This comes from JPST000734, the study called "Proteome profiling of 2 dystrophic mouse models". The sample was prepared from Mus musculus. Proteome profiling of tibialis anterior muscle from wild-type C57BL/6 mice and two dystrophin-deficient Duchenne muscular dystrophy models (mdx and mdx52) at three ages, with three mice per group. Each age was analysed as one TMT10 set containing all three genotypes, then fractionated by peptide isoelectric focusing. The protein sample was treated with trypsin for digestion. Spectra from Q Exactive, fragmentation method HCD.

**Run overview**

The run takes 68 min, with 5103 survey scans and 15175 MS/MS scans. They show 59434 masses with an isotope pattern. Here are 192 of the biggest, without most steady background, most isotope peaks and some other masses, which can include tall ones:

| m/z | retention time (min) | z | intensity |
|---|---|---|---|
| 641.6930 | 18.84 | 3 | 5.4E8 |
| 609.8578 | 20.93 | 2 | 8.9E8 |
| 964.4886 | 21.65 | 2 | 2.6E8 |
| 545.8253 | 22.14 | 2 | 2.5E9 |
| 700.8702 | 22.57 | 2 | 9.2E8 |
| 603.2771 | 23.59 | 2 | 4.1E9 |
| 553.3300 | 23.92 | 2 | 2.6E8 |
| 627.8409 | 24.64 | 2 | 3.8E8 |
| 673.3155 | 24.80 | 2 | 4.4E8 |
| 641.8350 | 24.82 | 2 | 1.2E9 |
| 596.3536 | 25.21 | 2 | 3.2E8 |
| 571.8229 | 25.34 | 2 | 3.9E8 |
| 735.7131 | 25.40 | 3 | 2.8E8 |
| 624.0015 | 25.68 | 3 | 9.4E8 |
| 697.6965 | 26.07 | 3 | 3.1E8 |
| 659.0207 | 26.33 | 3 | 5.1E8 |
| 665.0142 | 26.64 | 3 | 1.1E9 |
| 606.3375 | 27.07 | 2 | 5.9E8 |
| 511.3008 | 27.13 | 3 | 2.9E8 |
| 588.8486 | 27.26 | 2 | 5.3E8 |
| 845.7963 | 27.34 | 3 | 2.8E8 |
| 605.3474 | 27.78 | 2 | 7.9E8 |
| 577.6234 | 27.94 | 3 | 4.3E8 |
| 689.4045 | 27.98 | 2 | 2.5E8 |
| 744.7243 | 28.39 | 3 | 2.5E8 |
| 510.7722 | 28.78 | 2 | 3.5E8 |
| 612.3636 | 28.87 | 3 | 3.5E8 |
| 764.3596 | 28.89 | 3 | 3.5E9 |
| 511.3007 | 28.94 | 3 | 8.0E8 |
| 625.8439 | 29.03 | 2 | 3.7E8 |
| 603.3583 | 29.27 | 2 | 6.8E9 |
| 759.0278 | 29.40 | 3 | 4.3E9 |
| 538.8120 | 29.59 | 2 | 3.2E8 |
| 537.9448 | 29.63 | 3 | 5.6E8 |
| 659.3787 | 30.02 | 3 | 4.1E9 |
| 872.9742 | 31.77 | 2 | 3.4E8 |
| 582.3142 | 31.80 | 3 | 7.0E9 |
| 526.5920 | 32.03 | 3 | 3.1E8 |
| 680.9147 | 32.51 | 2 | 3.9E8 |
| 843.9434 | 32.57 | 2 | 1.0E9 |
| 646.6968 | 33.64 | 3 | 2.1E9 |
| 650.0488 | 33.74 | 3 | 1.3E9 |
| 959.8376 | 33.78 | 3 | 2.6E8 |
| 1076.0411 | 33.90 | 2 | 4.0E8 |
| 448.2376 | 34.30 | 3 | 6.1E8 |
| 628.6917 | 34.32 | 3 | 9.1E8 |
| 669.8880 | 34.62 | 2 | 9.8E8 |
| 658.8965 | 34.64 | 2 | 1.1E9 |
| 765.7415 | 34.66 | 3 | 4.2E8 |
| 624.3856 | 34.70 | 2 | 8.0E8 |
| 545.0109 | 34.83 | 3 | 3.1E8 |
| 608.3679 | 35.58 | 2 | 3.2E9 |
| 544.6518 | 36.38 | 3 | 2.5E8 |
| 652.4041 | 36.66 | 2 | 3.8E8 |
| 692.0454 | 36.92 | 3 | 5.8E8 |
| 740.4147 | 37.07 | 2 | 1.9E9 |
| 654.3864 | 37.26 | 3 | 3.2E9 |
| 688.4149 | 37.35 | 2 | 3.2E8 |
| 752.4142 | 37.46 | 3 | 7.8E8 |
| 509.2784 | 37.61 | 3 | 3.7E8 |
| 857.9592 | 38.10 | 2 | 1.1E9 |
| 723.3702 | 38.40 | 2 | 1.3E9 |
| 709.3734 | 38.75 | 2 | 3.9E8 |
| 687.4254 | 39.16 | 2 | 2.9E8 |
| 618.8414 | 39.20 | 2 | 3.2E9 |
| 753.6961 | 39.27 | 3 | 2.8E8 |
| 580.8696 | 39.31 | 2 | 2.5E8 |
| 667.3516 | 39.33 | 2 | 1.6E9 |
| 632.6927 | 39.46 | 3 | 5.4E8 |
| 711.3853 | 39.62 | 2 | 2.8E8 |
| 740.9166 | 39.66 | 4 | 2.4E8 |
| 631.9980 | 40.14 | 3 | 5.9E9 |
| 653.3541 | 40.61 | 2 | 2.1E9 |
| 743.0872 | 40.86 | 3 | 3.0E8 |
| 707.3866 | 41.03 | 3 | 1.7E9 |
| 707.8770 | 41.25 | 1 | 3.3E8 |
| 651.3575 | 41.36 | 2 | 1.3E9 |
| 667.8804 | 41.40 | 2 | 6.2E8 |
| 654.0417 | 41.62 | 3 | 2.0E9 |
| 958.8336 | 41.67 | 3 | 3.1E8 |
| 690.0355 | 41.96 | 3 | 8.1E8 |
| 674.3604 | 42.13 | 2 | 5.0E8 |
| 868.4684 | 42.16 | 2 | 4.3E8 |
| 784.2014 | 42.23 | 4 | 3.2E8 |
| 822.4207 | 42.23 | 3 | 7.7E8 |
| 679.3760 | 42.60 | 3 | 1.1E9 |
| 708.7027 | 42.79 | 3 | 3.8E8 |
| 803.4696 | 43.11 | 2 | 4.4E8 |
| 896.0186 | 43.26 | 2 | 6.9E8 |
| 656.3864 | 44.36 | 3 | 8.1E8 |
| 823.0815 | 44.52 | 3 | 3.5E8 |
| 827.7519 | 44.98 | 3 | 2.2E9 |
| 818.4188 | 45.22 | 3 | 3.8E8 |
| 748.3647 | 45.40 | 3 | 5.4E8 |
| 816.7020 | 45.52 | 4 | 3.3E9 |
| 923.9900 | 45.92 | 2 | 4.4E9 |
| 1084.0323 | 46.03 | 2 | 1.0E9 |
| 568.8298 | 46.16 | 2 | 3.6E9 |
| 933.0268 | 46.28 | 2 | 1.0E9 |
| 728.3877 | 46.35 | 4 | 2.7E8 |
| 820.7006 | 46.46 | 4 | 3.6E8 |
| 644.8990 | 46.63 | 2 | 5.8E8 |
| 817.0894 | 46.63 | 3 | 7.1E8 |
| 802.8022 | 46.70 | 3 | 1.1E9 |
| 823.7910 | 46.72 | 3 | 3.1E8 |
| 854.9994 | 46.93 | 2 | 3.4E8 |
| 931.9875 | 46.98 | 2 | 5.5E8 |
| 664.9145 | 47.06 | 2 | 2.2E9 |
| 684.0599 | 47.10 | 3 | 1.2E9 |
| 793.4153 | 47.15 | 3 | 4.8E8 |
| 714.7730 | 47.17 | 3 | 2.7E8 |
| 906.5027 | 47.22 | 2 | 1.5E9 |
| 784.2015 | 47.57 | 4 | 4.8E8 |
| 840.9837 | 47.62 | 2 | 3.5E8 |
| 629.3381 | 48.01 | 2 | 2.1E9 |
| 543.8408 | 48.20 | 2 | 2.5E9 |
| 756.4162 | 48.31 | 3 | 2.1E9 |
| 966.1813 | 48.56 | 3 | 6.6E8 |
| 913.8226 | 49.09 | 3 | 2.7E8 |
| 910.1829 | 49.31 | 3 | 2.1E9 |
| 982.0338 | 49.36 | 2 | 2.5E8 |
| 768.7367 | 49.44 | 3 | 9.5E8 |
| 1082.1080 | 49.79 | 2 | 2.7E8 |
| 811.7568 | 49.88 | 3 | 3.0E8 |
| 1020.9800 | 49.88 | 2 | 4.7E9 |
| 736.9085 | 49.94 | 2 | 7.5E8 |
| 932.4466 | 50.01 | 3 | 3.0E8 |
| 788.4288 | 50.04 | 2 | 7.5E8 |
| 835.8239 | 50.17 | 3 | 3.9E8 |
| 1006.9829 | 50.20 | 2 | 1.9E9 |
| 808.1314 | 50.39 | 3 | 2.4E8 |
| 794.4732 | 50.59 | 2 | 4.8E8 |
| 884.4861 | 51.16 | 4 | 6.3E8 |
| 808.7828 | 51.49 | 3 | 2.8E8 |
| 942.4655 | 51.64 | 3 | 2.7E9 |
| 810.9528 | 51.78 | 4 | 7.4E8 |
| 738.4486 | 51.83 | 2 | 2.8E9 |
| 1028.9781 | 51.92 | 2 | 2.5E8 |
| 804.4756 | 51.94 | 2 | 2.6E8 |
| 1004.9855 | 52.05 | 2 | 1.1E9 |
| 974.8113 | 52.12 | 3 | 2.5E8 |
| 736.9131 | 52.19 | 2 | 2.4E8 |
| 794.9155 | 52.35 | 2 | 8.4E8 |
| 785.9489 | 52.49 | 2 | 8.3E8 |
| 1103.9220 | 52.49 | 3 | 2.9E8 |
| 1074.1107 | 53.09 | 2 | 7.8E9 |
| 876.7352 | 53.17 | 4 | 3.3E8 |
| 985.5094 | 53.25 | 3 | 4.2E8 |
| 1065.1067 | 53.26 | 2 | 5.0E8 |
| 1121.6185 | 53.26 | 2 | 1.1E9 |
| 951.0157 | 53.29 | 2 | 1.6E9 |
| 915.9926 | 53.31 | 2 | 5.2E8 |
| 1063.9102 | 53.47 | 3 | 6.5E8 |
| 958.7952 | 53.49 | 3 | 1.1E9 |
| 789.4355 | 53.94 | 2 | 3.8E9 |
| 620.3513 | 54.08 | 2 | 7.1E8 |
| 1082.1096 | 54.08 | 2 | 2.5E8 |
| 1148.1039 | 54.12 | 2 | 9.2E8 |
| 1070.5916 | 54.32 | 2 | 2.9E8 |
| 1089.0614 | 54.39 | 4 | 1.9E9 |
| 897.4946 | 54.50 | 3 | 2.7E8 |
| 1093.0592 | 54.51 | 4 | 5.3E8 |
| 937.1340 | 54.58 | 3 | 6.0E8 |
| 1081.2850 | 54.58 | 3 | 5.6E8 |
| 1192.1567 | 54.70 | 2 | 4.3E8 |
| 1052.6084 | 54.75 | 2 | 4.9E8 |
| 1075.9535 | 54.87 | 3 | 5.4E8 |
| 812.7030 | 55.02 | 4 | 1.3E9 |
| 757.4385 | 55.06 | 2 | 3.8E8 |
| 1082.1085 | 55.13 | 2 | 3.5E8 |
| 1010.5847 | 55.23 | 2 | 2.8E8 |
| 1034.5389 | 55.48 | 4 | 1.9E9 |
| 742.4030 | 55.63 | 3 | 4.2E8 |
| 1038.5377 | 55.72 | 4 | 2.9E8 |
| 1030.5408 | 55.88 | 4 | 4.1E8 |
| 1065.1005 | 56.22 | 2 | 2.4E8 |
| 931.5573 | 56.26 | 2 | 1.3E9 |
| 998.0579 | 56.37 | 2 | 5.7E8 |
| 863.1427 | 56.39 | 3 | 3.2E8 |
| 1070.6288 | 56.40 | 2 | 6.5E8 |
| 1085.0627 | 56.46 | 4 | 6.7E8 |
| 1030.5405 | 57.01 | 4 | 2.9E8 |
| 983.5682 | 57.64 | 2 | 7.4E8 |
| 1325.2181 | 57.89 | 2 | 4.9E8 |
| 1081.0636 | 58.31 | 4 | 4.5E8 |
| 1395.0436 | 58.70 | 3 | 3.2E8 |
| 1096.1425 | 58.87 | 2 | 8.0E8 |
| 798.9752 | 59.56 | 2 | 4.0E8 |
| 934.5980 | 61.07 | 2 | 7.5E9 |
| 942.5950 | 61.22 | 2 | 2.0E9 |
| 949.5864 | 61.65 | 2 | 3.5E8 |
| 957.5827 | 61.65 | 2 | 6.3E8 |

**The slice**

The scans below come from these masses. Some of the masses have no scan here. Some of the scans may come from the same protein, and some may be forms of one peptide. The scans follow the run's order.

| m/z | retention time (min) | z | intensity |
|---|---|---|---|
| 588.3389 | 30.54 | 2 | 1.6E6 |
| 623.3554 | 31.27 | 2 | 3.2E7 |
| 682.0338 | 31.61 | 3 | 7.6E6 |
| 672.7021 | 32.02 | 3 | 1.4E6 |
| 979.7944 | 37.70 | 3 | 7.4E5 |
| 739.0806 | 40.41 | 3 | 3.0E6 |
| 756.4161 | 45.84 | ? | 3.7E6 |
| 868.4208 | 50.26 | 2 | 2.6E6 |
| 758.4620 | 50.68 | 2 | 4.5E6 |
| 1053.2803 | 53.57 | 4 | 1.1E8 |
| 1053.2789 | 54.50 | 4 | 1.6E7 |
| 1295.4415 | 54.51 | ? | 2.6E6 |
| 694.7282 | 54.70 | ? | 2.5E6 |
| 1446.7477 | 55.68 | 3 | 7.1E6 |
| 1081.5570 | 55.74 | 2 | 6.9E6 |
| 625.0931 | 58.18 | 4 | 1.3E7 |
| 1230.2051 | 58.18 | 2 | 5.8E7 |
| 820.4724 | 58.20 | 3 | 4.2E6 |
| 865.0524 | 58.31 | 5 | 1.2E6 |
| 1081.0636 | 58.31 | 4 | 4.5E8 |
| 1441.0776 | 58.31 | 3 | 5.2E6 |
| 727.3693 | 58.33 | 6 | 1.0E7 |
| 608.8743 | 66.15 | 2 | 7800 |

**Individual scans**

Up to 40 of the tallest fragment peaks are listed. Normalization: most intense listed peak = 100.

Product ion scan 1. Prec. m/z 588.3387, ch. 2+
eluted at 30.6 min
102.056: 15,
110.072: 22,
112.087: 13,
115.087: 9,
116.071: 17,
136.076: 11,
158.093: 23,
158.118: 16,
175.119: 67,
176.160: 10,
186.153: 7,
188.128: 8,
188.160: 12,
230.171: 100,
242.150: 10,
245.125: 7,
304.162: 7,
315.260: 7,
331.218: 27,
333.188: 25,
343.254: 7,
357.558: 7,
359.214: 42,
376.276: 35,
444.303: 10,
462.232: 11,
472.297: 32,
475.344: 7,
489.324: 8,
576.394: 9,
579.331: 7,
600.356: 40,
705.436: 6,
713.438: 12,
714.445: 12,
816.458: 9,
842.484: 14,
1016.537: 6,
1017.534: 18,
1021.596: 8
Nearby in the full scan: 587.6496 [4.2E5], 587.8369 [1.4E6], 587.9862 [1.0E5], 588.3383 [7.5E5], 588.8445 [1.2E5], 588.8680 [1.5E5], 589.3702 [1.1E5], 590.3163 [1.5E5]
Candidates, best first:
- (tmt)-ELQIEASR with an M+1 precursor (confidence 0.99)
From: Pericentrin (Pcnt, P48725)
Marked peaks:
102.056: imm(E)
112.087: imm(R-NH3)
158.093: y1-NH3+
175.119: y1+
230.171: whole tag
242.150: internal-LQ
245.125: y2-NH3+
331.218: a1+
333.188: y3+
359.214: b1+
444.303: a2+
462.232: y4+
472.297: b2+
600.356: b3+
713.438: b4+
714.445: b4+ isotope
816.458: y7+
842.484: b5+

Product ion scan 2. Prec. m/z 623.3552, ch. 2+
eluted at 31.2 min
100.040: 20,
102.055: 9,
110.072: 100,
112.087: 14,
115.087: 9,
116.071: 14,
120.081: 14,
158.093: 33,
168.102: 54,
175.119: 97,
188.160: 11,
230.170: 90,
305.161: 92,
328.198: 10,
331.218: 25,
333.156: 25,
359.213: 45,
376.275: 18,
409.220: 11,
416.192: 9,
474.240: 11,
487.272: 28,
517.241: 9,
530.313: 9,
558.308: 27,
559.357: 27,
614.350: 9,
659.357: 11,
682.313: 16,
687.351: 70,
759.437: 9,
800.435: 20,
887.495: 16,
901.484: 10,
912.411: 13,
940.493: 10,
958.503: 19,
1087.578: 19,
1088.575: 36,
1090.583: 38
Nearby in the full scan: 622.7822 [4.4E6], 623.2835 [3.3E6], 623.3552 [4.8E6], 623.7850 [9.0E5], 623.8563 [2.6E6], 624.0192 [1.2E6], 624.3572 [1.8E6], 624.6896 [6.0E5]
Candidates, best first:
- (tmt)-EQAELTGLR (confidence 0.99)
From: Serine/threonine-protein phosphatase PGAM5, mitochondrial (Pgam5, Q8BX10)
Marked peaks:
102.055: imm(E)
112.087: imm(R-NH3)
158.093: y1-NH3+
175.119: y1+
230.170: whole tag
328.198: y3-NH3+
331.218: a1+
359.213: b1+
487.272: b2+
530.313: a3+
558.308: b3+
559.357: y5+
614.350: precursor-H2O++
659.357: a4+
687.351: b4+
759.437: y7+
800.435: b5+
887.495: y8+
901.484: b6+
940.493: b7-H2O+
958.503: b7+

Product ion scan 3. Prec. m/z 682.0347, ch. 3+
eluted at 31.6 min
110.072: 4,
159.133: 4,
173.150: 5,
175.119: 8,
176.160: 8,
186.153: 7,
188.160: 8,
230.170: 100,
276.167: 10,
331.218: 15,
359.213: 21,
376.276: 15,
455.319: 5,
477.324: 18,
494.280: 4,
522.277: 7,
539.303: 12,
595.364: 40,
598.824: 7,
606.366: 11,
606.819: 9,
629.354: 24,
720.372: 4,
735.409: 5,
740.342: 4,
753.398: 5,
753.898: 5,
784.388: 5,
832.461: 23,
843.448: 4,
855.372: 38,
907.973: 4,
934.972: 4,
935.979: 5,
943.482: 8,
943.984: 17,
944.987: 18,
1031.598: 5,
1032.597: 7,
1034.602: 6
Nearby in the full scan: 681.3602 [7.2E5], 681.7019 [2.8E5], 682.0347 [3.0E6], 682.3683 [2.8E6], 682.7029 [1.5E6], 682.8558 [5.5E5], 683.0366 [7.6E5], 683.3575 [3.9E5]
Candidates, best first:
- (tmt)-EYW(diox)DK(tmt)PEETK(tmt) (confidence 0.90)
From: Malonate--CoA ligase ACSF3, mitochondrial (Acsf3, Q3URE1)
Marked peaks:
230.170: whole tag
331.218: a1+
359.213: b1+
376.276: y1+
455.319: internal-K(tmt)P
477.324: y2+
494.280: a2+
522.277: b2+
595.364: y6++
606.366: y3+
606.819: b5++
735.409: y4+
740.342: b3+
753.398: y8-NH3++
753.898: y8-NH3++ isotope
784.388: b8++
832.461: y5+
843.448: y9++
855.372: b4+

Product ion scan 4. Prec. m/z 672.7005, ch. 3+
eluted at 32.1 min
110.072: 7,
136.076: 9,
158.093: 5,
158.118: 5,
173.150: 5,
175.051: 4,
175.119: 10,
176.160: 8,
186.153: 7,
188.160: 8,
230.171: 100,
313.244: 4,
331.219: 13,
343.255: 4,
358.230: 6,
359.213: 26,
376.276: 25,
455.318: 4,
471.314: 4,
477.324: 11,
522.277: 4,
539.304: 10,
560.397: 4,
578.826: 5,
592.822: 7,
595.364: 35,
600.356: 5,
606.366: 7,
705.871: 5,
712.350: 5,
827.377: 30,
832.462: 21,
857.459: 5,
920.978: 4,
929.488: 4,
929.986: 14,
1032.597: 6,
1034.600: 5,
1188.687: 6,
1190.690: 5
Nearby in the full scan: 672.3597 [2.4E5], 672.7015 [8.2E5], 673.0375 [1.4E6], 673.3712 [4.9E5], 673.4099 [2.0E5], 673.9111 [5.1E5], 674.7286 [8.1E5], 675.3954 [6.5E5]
Against scan 3, this peptide measures about 28.00 Da lighter. Shared peaks include that scan's b1+, b2+, y1+, y2+, y3+, y5+ and y6++. Moved by the same mass, divided by the ion's charge: that scan's b3+ to 712.350, b4+ to 827.377, b5++ to 592.822.
Candidates, best first:
- (tmt)-EYW(kyn)DK(tmt)PEETK(tmt) (confidence 0.90)
From: Malonate--CoA ligase ACSF3, mitochondrial (Acsf3, Q3URE1)
Marked peaks:
136.076: imm(Y)
230.171: whole tag
331.219: a1+
359.213: b1+
376.276: y1+
455.318: internal-K(tmt)P
477.324: y2+
522.277: b2+
592.822: b5++
595.364: y6++
606.366: y3+
705.871: b7++
712.350: b3+
827.377: b4+
832.462: y5+

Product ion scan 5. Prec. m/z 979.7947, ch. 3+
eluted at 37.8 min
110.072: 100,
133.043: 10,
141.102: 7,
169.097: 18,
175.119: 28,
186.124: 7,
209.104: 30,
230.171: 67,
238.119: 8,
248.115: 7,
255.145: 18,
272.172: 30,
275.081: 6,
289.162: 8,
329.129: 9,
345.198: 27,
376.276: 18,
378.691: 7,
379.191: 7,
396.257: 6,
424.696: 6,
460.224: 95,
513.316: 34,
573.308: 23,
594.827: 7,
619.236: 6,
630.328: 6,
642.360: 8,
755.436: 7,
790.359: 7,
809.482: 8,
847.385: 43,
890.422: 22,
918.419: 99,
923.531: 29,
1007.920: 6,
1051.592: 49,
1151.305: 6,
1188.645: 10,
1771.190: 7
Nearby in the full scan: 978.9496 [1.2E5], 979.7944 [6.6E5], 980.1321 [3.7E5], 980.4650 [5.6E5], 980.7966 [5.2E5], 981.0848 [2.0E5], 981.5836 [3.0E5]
Candidates, best first:
- (tmt)-DDIGC(cam)GAPAC(cam)SAC(cam)GGAHAGPALELQPR (confidence 0.99)
From: Exosome complex exonuclease RRP44 (Dis3, Q9CSH3)
Marked peaks:
110.072: imm(H)
133.043: imm(C(cam))
141.102: internal-AP-CO
169.097: internal-AP
175.119: y1+
209.104: internal-AH
230.171: whole tag
255.145: y2-NH3+
272.172: y2+
275.081: internal-GC(cam)G
329.129: internal-PAC(cam)
345.198: b1+
460.224: b2+
513.316: y4+
573.308: b3+
594.827: y11++
630.328: b4+
642.360: y5+
755.436: y6+
790.359: b5+
847.385: b6+
890.422: a7+
918.419: b7+
923.531: y8+
1007.920: b19++
1051.592: y10+
1188.645: y11+

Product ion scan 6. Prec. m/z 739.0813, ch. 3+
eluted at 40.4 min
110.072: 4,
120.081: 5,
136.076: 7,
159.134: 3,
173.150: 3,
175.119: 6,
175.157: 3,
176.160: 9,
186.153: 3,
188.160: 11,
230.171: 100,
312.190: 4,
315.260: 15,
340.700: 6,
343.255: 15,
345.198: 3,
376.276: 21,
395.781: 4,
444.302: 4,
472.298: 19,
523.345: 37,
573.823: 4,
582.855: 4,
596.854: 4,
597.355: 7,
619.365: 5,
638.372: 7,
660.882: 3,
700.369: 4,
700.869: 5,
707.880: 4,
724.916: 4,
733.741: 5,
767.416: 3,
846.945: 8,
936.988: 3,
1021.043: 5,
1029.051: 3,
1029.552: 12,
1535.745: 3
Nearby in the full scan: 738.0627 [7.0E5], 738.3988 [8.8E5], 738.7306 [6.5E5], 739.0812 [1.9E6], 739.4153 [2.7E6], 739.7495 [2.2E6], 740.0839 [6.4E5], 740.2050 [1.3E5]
Candidates, best first:
- (tmt)-IEFSK(tmt)EQQEDFK(tmt) (confidence 0.99)
From: Myosin light chain 1/3, skeletal muscle isoform (Myl1, P05977)
Marked peaks:
120.081: imm(F)
230.171: whole tag
315.260: a1+
343.255: b1+
376.276: y1+
444.302: a2+
472.298: b2+
523.345: y2+
596.854: b6++
619.365: b3+
638.372: y3+
660.882: b7++
724.916: b8++
767.416: y4+
846.945: b10++
936.988: y11++

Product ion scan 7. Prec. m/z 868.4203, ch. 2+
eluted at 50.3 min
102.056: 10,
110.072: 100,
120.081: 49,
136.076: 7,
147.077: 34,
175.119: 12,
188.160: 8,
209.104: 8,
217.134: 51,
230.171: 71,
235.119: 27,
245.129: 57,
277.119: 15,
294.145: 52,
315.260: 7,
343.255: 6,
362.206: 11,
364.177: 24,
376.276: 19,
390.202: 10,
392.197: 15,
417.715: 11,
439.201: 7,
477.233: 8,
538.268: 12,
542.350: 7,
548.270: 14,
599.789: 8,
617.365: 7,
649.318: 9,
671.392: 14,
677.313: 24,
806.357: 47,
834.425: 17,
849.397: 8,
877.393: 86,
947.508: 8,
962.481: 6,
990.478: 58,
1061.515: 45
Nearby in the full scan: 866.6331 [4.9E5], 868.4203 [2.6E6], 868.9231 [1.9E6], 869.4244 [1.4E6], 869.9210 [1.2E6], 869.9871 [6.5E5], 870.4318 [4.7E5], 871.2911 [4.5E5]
Candidates, best first:
- (tmt)-C(cam)SAEEALAHPFFQ (confidence 0.99)
From: Phosphorylase b kinase gamma catalytic chain, skeletal muscle/heart isoform (Phkg1, P07934)
Marked peaks:
102.056: imm(E)
110.072: imm(H)
120.081: imm(F)
147.077: y1+
209.104: internal-AH
217.134: internal-PF-CO
230.171: whole tag
235.119: internal-HP
245.129: internal-PF
277.119: y2-NH3+
294.145: y2+
362.206: a1+
390.202: b1+
392.197: internal-PFF
477.233: b2+
538.268: y4+
548.270: b3+
599.789: b9++
649.318: a4+
677.313: b4+
806.357: b5+
849.397: a6+
877.393: b6+
962.481: a7+
990.478: b7+
1061.515: b8+

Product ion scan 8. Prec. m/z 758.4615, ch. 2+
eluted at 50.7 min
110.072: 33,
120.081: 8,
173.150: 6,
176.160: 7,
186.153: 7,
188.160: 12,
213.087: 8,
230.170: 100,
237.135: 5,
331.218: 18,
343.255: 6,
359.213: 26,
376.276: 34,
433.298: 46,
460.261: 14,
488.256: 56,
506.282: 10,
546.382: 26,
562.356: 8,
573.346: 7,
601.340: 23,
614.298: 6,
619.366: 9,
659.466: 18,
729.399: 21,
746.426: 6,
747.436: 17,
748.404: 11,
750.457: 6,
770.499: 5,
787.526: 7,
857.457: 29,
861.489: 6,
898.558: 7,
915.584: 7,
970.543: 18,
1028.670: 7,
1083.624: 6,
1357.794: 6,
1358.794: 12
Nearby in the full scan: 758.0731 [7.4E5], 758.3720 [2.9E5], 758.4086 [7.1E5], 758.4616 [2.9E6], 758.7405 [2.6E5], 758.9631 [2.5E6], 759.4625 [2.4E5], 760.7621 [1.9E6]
Candidates, best first:
- (tmt)-EEIQQLLGK(tmt) (confidence 0.99)
From: Nesprin-1 (Syne1, Q6ZWR6)
Marked peaks:
230.170: whole tag
331.218: a1+
359.213: b1+
376.276: y1+
433.298: y2+
460.261: a2+
488.256: b2+
546.382: y3+
573.346: a3+
601.340: b3+
659.466: y4+
729.399: b4+
770.499: y5-NH3+
787.526: y5+
857.457: b5+
898.558: y6-NH3+
915.584: y6+
970.543: b6+
1028.670: y7+
1083.624: b7+
Probably mixed in: (tmt)-FEIELSEPDVHGQWK(tmt)/3 at m/z 758.07, with b2+ 506.282, y2+ 562.356, b3+ 619.366, y4+ 747.436, b4+ 748.404, b5+ 861.489

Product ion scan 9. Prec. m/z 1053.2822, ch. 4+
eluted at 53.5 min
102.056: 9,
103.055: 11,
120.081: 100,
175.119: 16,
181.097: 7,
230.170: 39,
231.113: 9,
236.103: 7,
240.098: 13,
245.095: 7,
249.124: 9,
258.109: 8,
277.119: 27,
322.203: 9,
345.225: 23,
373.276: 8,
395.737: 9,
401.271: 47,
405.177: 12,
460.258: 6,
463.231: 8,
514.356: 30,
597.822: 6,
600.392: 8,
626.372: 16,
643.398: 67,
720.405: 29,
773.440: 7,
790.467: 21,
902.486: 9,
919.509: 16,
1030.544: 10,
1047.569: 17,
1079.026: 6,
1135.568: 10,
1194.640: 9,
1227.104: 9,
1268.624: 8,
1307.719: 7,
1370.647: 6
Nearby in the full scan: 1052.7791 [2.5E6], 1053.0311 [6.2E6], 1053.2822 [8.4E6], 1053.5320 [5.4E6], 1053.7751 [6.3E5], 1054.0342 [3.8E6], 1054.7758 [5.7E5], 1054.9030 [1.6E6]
Candidates, best first:
- (tmt)-K(succ)IEFEQFLPMM(ox)QAISNNK(tmt)DQGGYEDFVEGLR with an M+2 precursor (confidence 0.20)
- (tmt)-K(succ)IEFEQFLPM(ox)MQAISNNK(tmt)DQGGYEDFVEGLR with an M+2 precursor (confidence 0.20)
From: Myosin light chain 1/3, skeletal muscle isoform (Myl1, P05977), if the peptide is right
Marked peaks, taking the likeliest candidate:
102.056: imm(E)
120.081: imm(F)
175.119: y1+
230.170: whole tag
345.225: y3+
405.177: internal-FEQ
720.405: y6+
1079.026: y17++
1135.568: y18++

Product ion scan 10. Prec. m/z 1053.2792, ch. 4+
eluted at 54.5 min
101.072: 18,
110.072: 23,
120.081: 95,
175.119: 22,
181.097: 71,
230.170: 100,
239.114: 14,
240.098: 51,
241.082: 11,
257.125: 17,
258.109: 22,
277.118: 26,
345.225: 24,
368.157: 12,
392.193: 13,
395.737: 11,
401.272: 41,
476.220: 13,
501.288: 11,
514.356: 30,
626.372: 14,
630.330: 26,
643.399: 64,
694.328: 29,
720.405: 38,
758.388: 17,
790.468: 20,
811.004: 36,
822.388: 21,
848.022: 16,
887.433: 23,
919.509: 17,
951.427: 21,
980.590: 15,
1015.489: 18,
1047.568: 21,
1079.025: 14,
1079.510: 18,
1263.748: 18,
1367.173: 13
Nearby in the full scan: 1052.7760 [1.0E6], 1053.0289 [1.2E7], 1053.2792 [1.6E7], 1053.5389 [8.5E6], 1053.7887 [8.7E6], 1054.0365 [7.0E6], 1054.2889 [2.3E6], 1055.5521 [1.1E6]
Candidates, best first:
- (tmt)-K(succ)IEFEQFLPM(ox)MQAISNNK(tmt)DQGGYEDFVEGLR with an M+2 precursor (confidence 0.20)
- (tmt)-K(succ)IEFEQFLPMM(ox)QAISNNK(tmt)DQGGYEDFVEGLR with an M+2 precursor (confidence 0.20)
From: Myosin light chain 1/3, skeletal muscle isoform (Myl1, P05977), if the peptide is right
Marked peaks, taking the likeliest candidate:
101.072: imm(Q)
120.081: imm(F)
175.119: y1+
230.170: whole tag
345.225: y3+
720.405: y6+
1079.025: y17++

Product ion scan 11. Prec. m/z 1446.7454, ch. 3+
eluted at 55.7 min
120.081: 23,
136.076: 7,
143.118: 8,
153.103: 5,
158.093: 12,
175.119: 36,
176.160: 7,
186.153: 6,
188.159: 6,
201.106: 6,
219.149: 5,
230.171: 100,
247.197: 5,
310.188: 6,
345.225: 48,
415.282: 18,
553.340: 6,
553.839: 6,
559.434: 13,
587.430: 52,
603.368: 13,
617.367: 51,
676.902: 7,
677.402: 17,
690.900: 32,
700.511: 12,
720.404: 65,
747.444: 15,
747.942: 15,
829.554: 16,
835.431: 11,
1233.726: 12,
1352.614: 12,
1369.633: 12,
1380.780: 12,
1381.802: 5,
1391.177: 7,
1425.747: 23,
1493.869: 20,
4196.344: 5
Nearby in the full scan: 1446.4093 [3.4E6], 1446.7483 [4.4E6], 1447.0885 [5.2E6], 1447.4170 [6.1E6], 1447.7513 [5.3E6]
Candidates, best first:
- (tmt)-K(tmt)IEFEQFLPM(ox)MQAISNNK(tmt)DQGGYEDFVEGLR with an M+1 precursor (confidence 0.30)
- (tmt)-K(tmt)IEFEQFLPMM(ox)QAISNNK(tmt)DQGGYEDFVEGLR with an M+1 precursor (confidence 0.30)
- (tmt)-K(tmt)IEFEQFLPM(ox)MQAISN(deam)NK(tmt)DQGGYEDFVEGLR (confidence 0.10)
- (tmt)-K(tmt)IEFEQFLPM(ox)MQAISNN(deam)K(tmt)DQGGYEDFVEGLR (confidence 0.10)
From: Myosin light chain 1/3, skeletal muscle isoform (Myl1, P05977)
Marked peaks, taking the likeliest candidate:
120.081: imm(F)
136.076: imm(Y)
158.093: y1-NH3+
175.119: y1+
230.171: whole tag
345.225: y3+
415.282: b3++
553.340: b5++
553.839: b5++ isotope
559.434: a1+
587.430: b1+
617.367: b6++
690.900: b7++
700.511: b2+
720.404: y6+
747.444: b8++
747.942: b8++ isotope
829.554: b3+
835.431: y7+
1233.726: b6+
1352.614: y12-NH3+
1369.633: y12+
1380.780: b7+
1493.869: b8+

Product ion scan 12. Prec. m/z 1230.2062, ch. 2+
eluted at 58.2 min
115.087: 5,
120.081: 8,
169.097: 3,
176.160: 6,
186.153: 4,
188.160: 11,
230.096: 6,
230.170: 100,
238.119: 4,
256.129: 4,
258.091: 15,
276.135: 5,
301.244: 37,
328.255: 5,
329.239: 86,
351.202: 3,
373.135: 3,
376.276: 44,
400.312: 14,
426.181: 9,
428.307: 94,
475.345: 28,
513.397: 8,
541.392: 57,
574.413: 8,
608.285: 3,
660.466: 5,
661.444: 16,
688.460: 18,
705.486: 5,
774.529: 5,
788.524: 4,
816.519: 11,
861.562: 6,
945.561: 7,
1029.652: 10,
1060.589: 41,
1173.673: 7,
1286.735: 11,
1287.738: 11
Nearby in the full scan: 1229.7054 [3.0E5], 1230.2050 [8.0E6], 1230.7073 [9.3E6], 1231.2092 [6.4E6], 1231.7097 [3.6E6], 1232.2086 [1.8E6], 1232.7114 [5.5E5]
Candidates, best first:
- (tmt)-VVIFQEDIPC(cam)PASLSVVK(tmt) (confidence 0.99)
From: Caveolae-associated protein 4 (Cavin4, A2AMM0)
Marked peaks:
120.081: imm(F)
169.097: internal-PA
230.096: internal-PC(cam)-CO
230.170: whole tag
238.119: internal-PAS-H2O
256.129: internal-PAS
258.091: internal-PC(cam)
276.135: internal-FQ
301.244: a1+
329.239: b1+
373.135: internal-QED
376.276: y1+
400.312: a2+
426.181: internal-PC(cam)PA
428.307: b2+
475.345: y2+
513.397: a3+
541.392: b3+
574.413: y3+
660.466: a4+
661.444: y4+
688.460: b4+
774.529: y5+
788.524: a5+
816.519: b5+
861.562: y6+
945.561: b6+
1029.652: y8+
1060.589: b7+
1173.673: b8+
1286.735: y10+
1287.738: y10+ isotope

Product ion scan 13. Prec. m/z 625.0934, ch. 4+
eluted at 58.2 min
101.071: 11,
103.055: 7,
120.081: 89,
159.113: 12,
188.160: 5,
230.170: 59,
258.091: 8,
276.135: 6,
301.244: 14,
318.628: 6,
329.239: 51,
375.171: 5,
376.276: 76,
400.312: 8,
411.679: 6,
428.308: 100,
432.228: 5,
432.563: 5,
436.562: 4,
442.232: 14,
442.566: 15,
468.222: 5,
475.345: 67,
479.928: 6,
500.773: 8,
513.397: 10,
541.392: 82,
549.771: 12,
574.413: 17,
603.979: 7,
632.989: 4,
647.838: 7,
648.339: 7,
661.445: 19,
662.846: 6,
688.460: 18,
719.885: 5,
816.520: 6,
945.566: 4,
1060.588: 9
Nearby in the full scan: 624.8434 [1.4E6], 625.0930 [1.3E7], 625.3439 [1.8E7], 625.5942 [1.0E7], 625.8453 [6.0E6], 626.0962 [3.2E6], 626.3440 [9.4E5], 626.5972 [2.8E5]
Candidates, best first: not identified

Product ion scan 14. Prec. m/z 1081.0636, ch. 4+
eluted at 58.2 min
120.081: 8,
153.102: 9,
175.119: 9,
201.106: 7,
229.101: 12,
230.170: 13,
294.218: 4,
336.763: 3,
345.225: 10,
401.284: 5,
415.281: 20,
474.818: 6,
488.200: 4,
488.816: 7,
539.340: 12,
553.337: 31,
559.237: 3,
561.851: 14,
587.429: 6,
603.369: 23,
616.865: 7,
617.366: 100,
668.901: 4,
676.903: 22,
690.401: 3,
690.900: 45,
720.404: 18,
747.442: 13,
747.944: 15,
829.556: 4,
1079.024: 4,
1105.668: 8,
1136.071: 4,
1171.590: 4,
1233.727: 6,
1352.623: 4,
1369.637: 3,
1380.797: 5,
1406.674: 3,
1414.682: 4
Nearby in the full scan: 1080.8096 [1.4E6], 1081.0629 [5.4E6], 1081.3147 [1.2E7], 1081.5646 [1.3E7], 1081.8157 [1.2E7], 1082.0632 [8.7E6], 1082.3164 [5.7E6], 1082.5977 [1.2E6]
Candidates, best first:
- (tmt)-K(tmt)IEFEQFLPMMQAISNNK(tmt)DQGGYEDFVEGLR (confidence 0.90)
From: Myosin light chain 1/3, skeletal muscle isoform (Myl1, P05977)
Marked peaks:
120.081: imm(F)
175.119: y1+
201.106: internal-PM-CO
229.101: internal-PM
230.170: whole tag
294.218: b1++
345.225: y3+
415.281: b3++
488.200: internal-PMMQ
488.816: b4++
553.337: b5++
559.237: internal-PMMQA
587.429: b1+
617.366: b6++
690.900: b7++
720.404: y6+
747.442: b8++
747.944: b8++ isotope
829.556: b3+
1079.024: y17++
1105.668: b5+
1233.727: b6+
1352.623: y12-NH3+
1369.637: y12+
1380.797: b7+
1414.682: y23++

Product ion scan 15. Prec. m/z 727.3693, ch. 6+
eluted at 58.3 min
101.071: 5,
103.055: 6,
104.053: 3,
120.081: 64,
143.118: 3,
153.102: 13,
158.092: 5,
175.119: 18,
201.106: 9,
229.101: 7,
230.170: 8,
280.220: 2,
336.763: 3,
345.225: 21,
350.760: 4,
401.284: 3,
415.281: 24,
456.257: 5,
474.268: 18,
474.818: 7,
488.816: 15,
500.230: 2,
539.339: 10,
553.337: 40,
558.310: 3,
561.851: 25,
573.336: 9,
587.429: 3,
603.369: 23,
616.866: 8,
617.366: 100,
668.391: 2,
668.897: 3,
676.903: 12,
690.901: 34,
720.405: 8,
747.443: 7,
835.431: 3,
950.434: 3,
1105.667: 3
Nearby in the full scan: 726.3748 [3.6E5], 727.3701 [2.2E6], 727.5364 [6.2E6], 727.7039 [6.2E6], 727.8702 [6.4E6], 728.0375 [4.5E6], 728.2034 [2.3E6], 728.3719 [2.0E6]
Candidates, best first:
- (tmt)-K(tmt)IEFEQFLPMMQAISNNK(tmt)DQGGYEDFVEGLR and a calcium ion in place of two protons (+37.947 Da), position not fixed by the fragments (confidence 0.40)
From: Myosin light chain 1/3, skeletal muscle isoform (Myl1, P05977), if the peptide is right
Marked peaks:
101.071: imm(Q)
104.053: imm(M)
120.081: imm(F)
158.092: y1-NH3+
175.119: y1+
201.106: internal-PM-CO
229.101: internal-PM
230.170: whole tag
345.225: y3+
350.760: b2++
415.281: b3++
456.257: y4-H2O+
474.268: y4+
488.816: b4++
553.337: b5++
573.336: y5+
587.429: b1+
617.366: b6++
690.901: b7++
720.405: y6+
747.443: b8++
835.431: y7+
1105.667: b5+

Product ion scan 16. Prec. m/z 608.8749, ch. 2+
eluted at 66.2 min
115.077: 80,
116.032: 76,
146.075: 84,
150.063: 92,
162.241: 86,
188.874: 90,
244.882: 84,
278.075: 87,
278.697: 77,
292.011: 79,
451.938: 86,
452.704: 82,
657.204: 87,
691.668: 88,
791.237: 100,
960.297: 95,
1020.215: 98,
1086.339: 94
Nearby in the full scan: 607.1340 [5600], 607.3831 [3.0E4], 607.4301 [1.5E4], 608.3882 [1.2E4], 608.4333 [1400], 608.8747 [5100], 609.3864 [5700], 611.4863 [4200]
Candidates, best first: not identified

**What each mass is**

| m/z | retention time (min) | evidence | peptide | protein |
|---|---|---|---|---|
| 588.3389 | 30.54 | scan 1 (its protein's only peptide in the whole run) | (tmt)-ELQIEASR with an M+1 precursor | Pcnt (rests on one peptide) |
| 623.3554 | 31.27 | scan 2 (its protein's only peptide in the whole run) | (tmt)-EQAELTGLR | Pgam5 (rests on one peptide) |
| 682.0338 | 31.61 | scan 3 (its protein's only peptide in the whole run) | (tmt)-EYW(diox)DK(tmt)PEETK(tmt) | Acsf3 (rests on one peptide) |
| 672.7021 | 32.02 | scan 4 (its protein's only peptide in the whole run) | (tmt)-EYW(kyn)DK(tmt)PEETK(tmt) | Acsf3 (rests on one peptide) |
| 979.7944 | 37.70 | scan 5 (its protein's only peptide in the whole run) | (tmt)-DDIGC(cam)GAPAC(cam)SAC(cam)GGAHAGPALELQPR | Dis3 (rests on one peptide) |
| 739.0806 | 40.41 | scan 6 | (tmt)-IEFSK(tmt)EQQEDFK(tmt) | Myl1 |
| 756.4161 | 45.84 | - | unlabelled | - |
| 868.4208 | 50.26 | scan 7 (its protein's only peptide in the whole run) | (tmt)-C(cam)SAEEALAHPFFQ | Phkg1 (rests on one peptide) |
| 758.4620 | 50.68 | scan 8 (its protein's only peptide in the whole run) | (tmt)-EEIQQLLGK(tmt) | Syne1 (rests on one peptide) |
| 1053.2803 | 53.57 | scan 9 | (tmt)-K(succ)IEFEQFLPMM(ox)QAISNNK(tmt)DQGGYEDFVEGLR with an M+2 precursor (only a guess) | Myl1, if the peptide is right |
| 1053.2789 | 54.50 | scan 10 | (tmt)-K(succ)IEFEQFLPM(ox)MQAISNNK(tmt)DQGGYEDFVEGLR with an M+2 precursor (only a guess) | Myl1, if the peptide is right |
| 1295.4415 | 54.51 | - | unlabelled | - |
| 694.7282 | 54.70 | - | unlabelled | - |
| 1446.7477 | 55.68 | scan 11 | (tmt)-K(tmt)IEFEQFLPM(ox)MQAISNNK(tmt)DQGGYEDFVEGLR with an M+1 precursor (modification uncertain) | Myl1 |
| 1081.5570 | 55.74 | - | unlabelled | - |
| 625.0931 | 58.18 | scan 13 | unlabelled | - |
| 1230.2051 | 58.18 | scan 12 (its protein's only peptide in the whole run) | (tmt)-VVIFQEDIPC(cam)PASLSVVK(tmt) | Cavin4 (rests on one peptide) |
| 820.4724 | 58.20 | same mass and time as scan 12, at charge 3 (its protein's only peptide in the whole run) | (tmt)-VVIFQEDIPC(cam)PASLSVVK(tmt) | Cavin4 (rests on one peptide) |
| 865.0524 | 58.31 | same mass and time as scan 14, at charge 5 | (tmt)-K(tmt)IEFEQFLPMMQAISNNK(tmt)DQGGYEDFVEGLR | Myl1 |
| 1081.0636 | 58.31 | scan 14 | (tmt)-K(tmt)IEFEQFLPMMQAISNNK(tmt)DQGGYEDFVEGLR | Myl1 |
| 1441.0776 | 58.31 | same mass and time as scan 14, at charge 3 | (tmt)-K(tmt)IEFEQFLPMMQAISNNK(tmt)DQGGYEDFVEGLR | Myl1 |
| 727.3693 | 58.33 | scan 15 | (tmt)-K(tmt)IEFEQFLPMMQAISNNK(tmt)DQGGYEDFVEGLR plus a calcium ion in place of two protons (+37.947 Da), site not determined (only a guess) | Myl1, if the peptide is right |
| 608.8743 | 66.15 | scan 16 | unlabelled | - |

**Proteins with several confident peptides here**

- Scans 6, 11 and 14: 2 peptides of Myosin light chain 1/3, skeletal muscle isoform (Myl1, P05977). These scans cover residues 39-50 and 101-131 of its 188 residues. Scans 9, 10 and 15 may belong here too.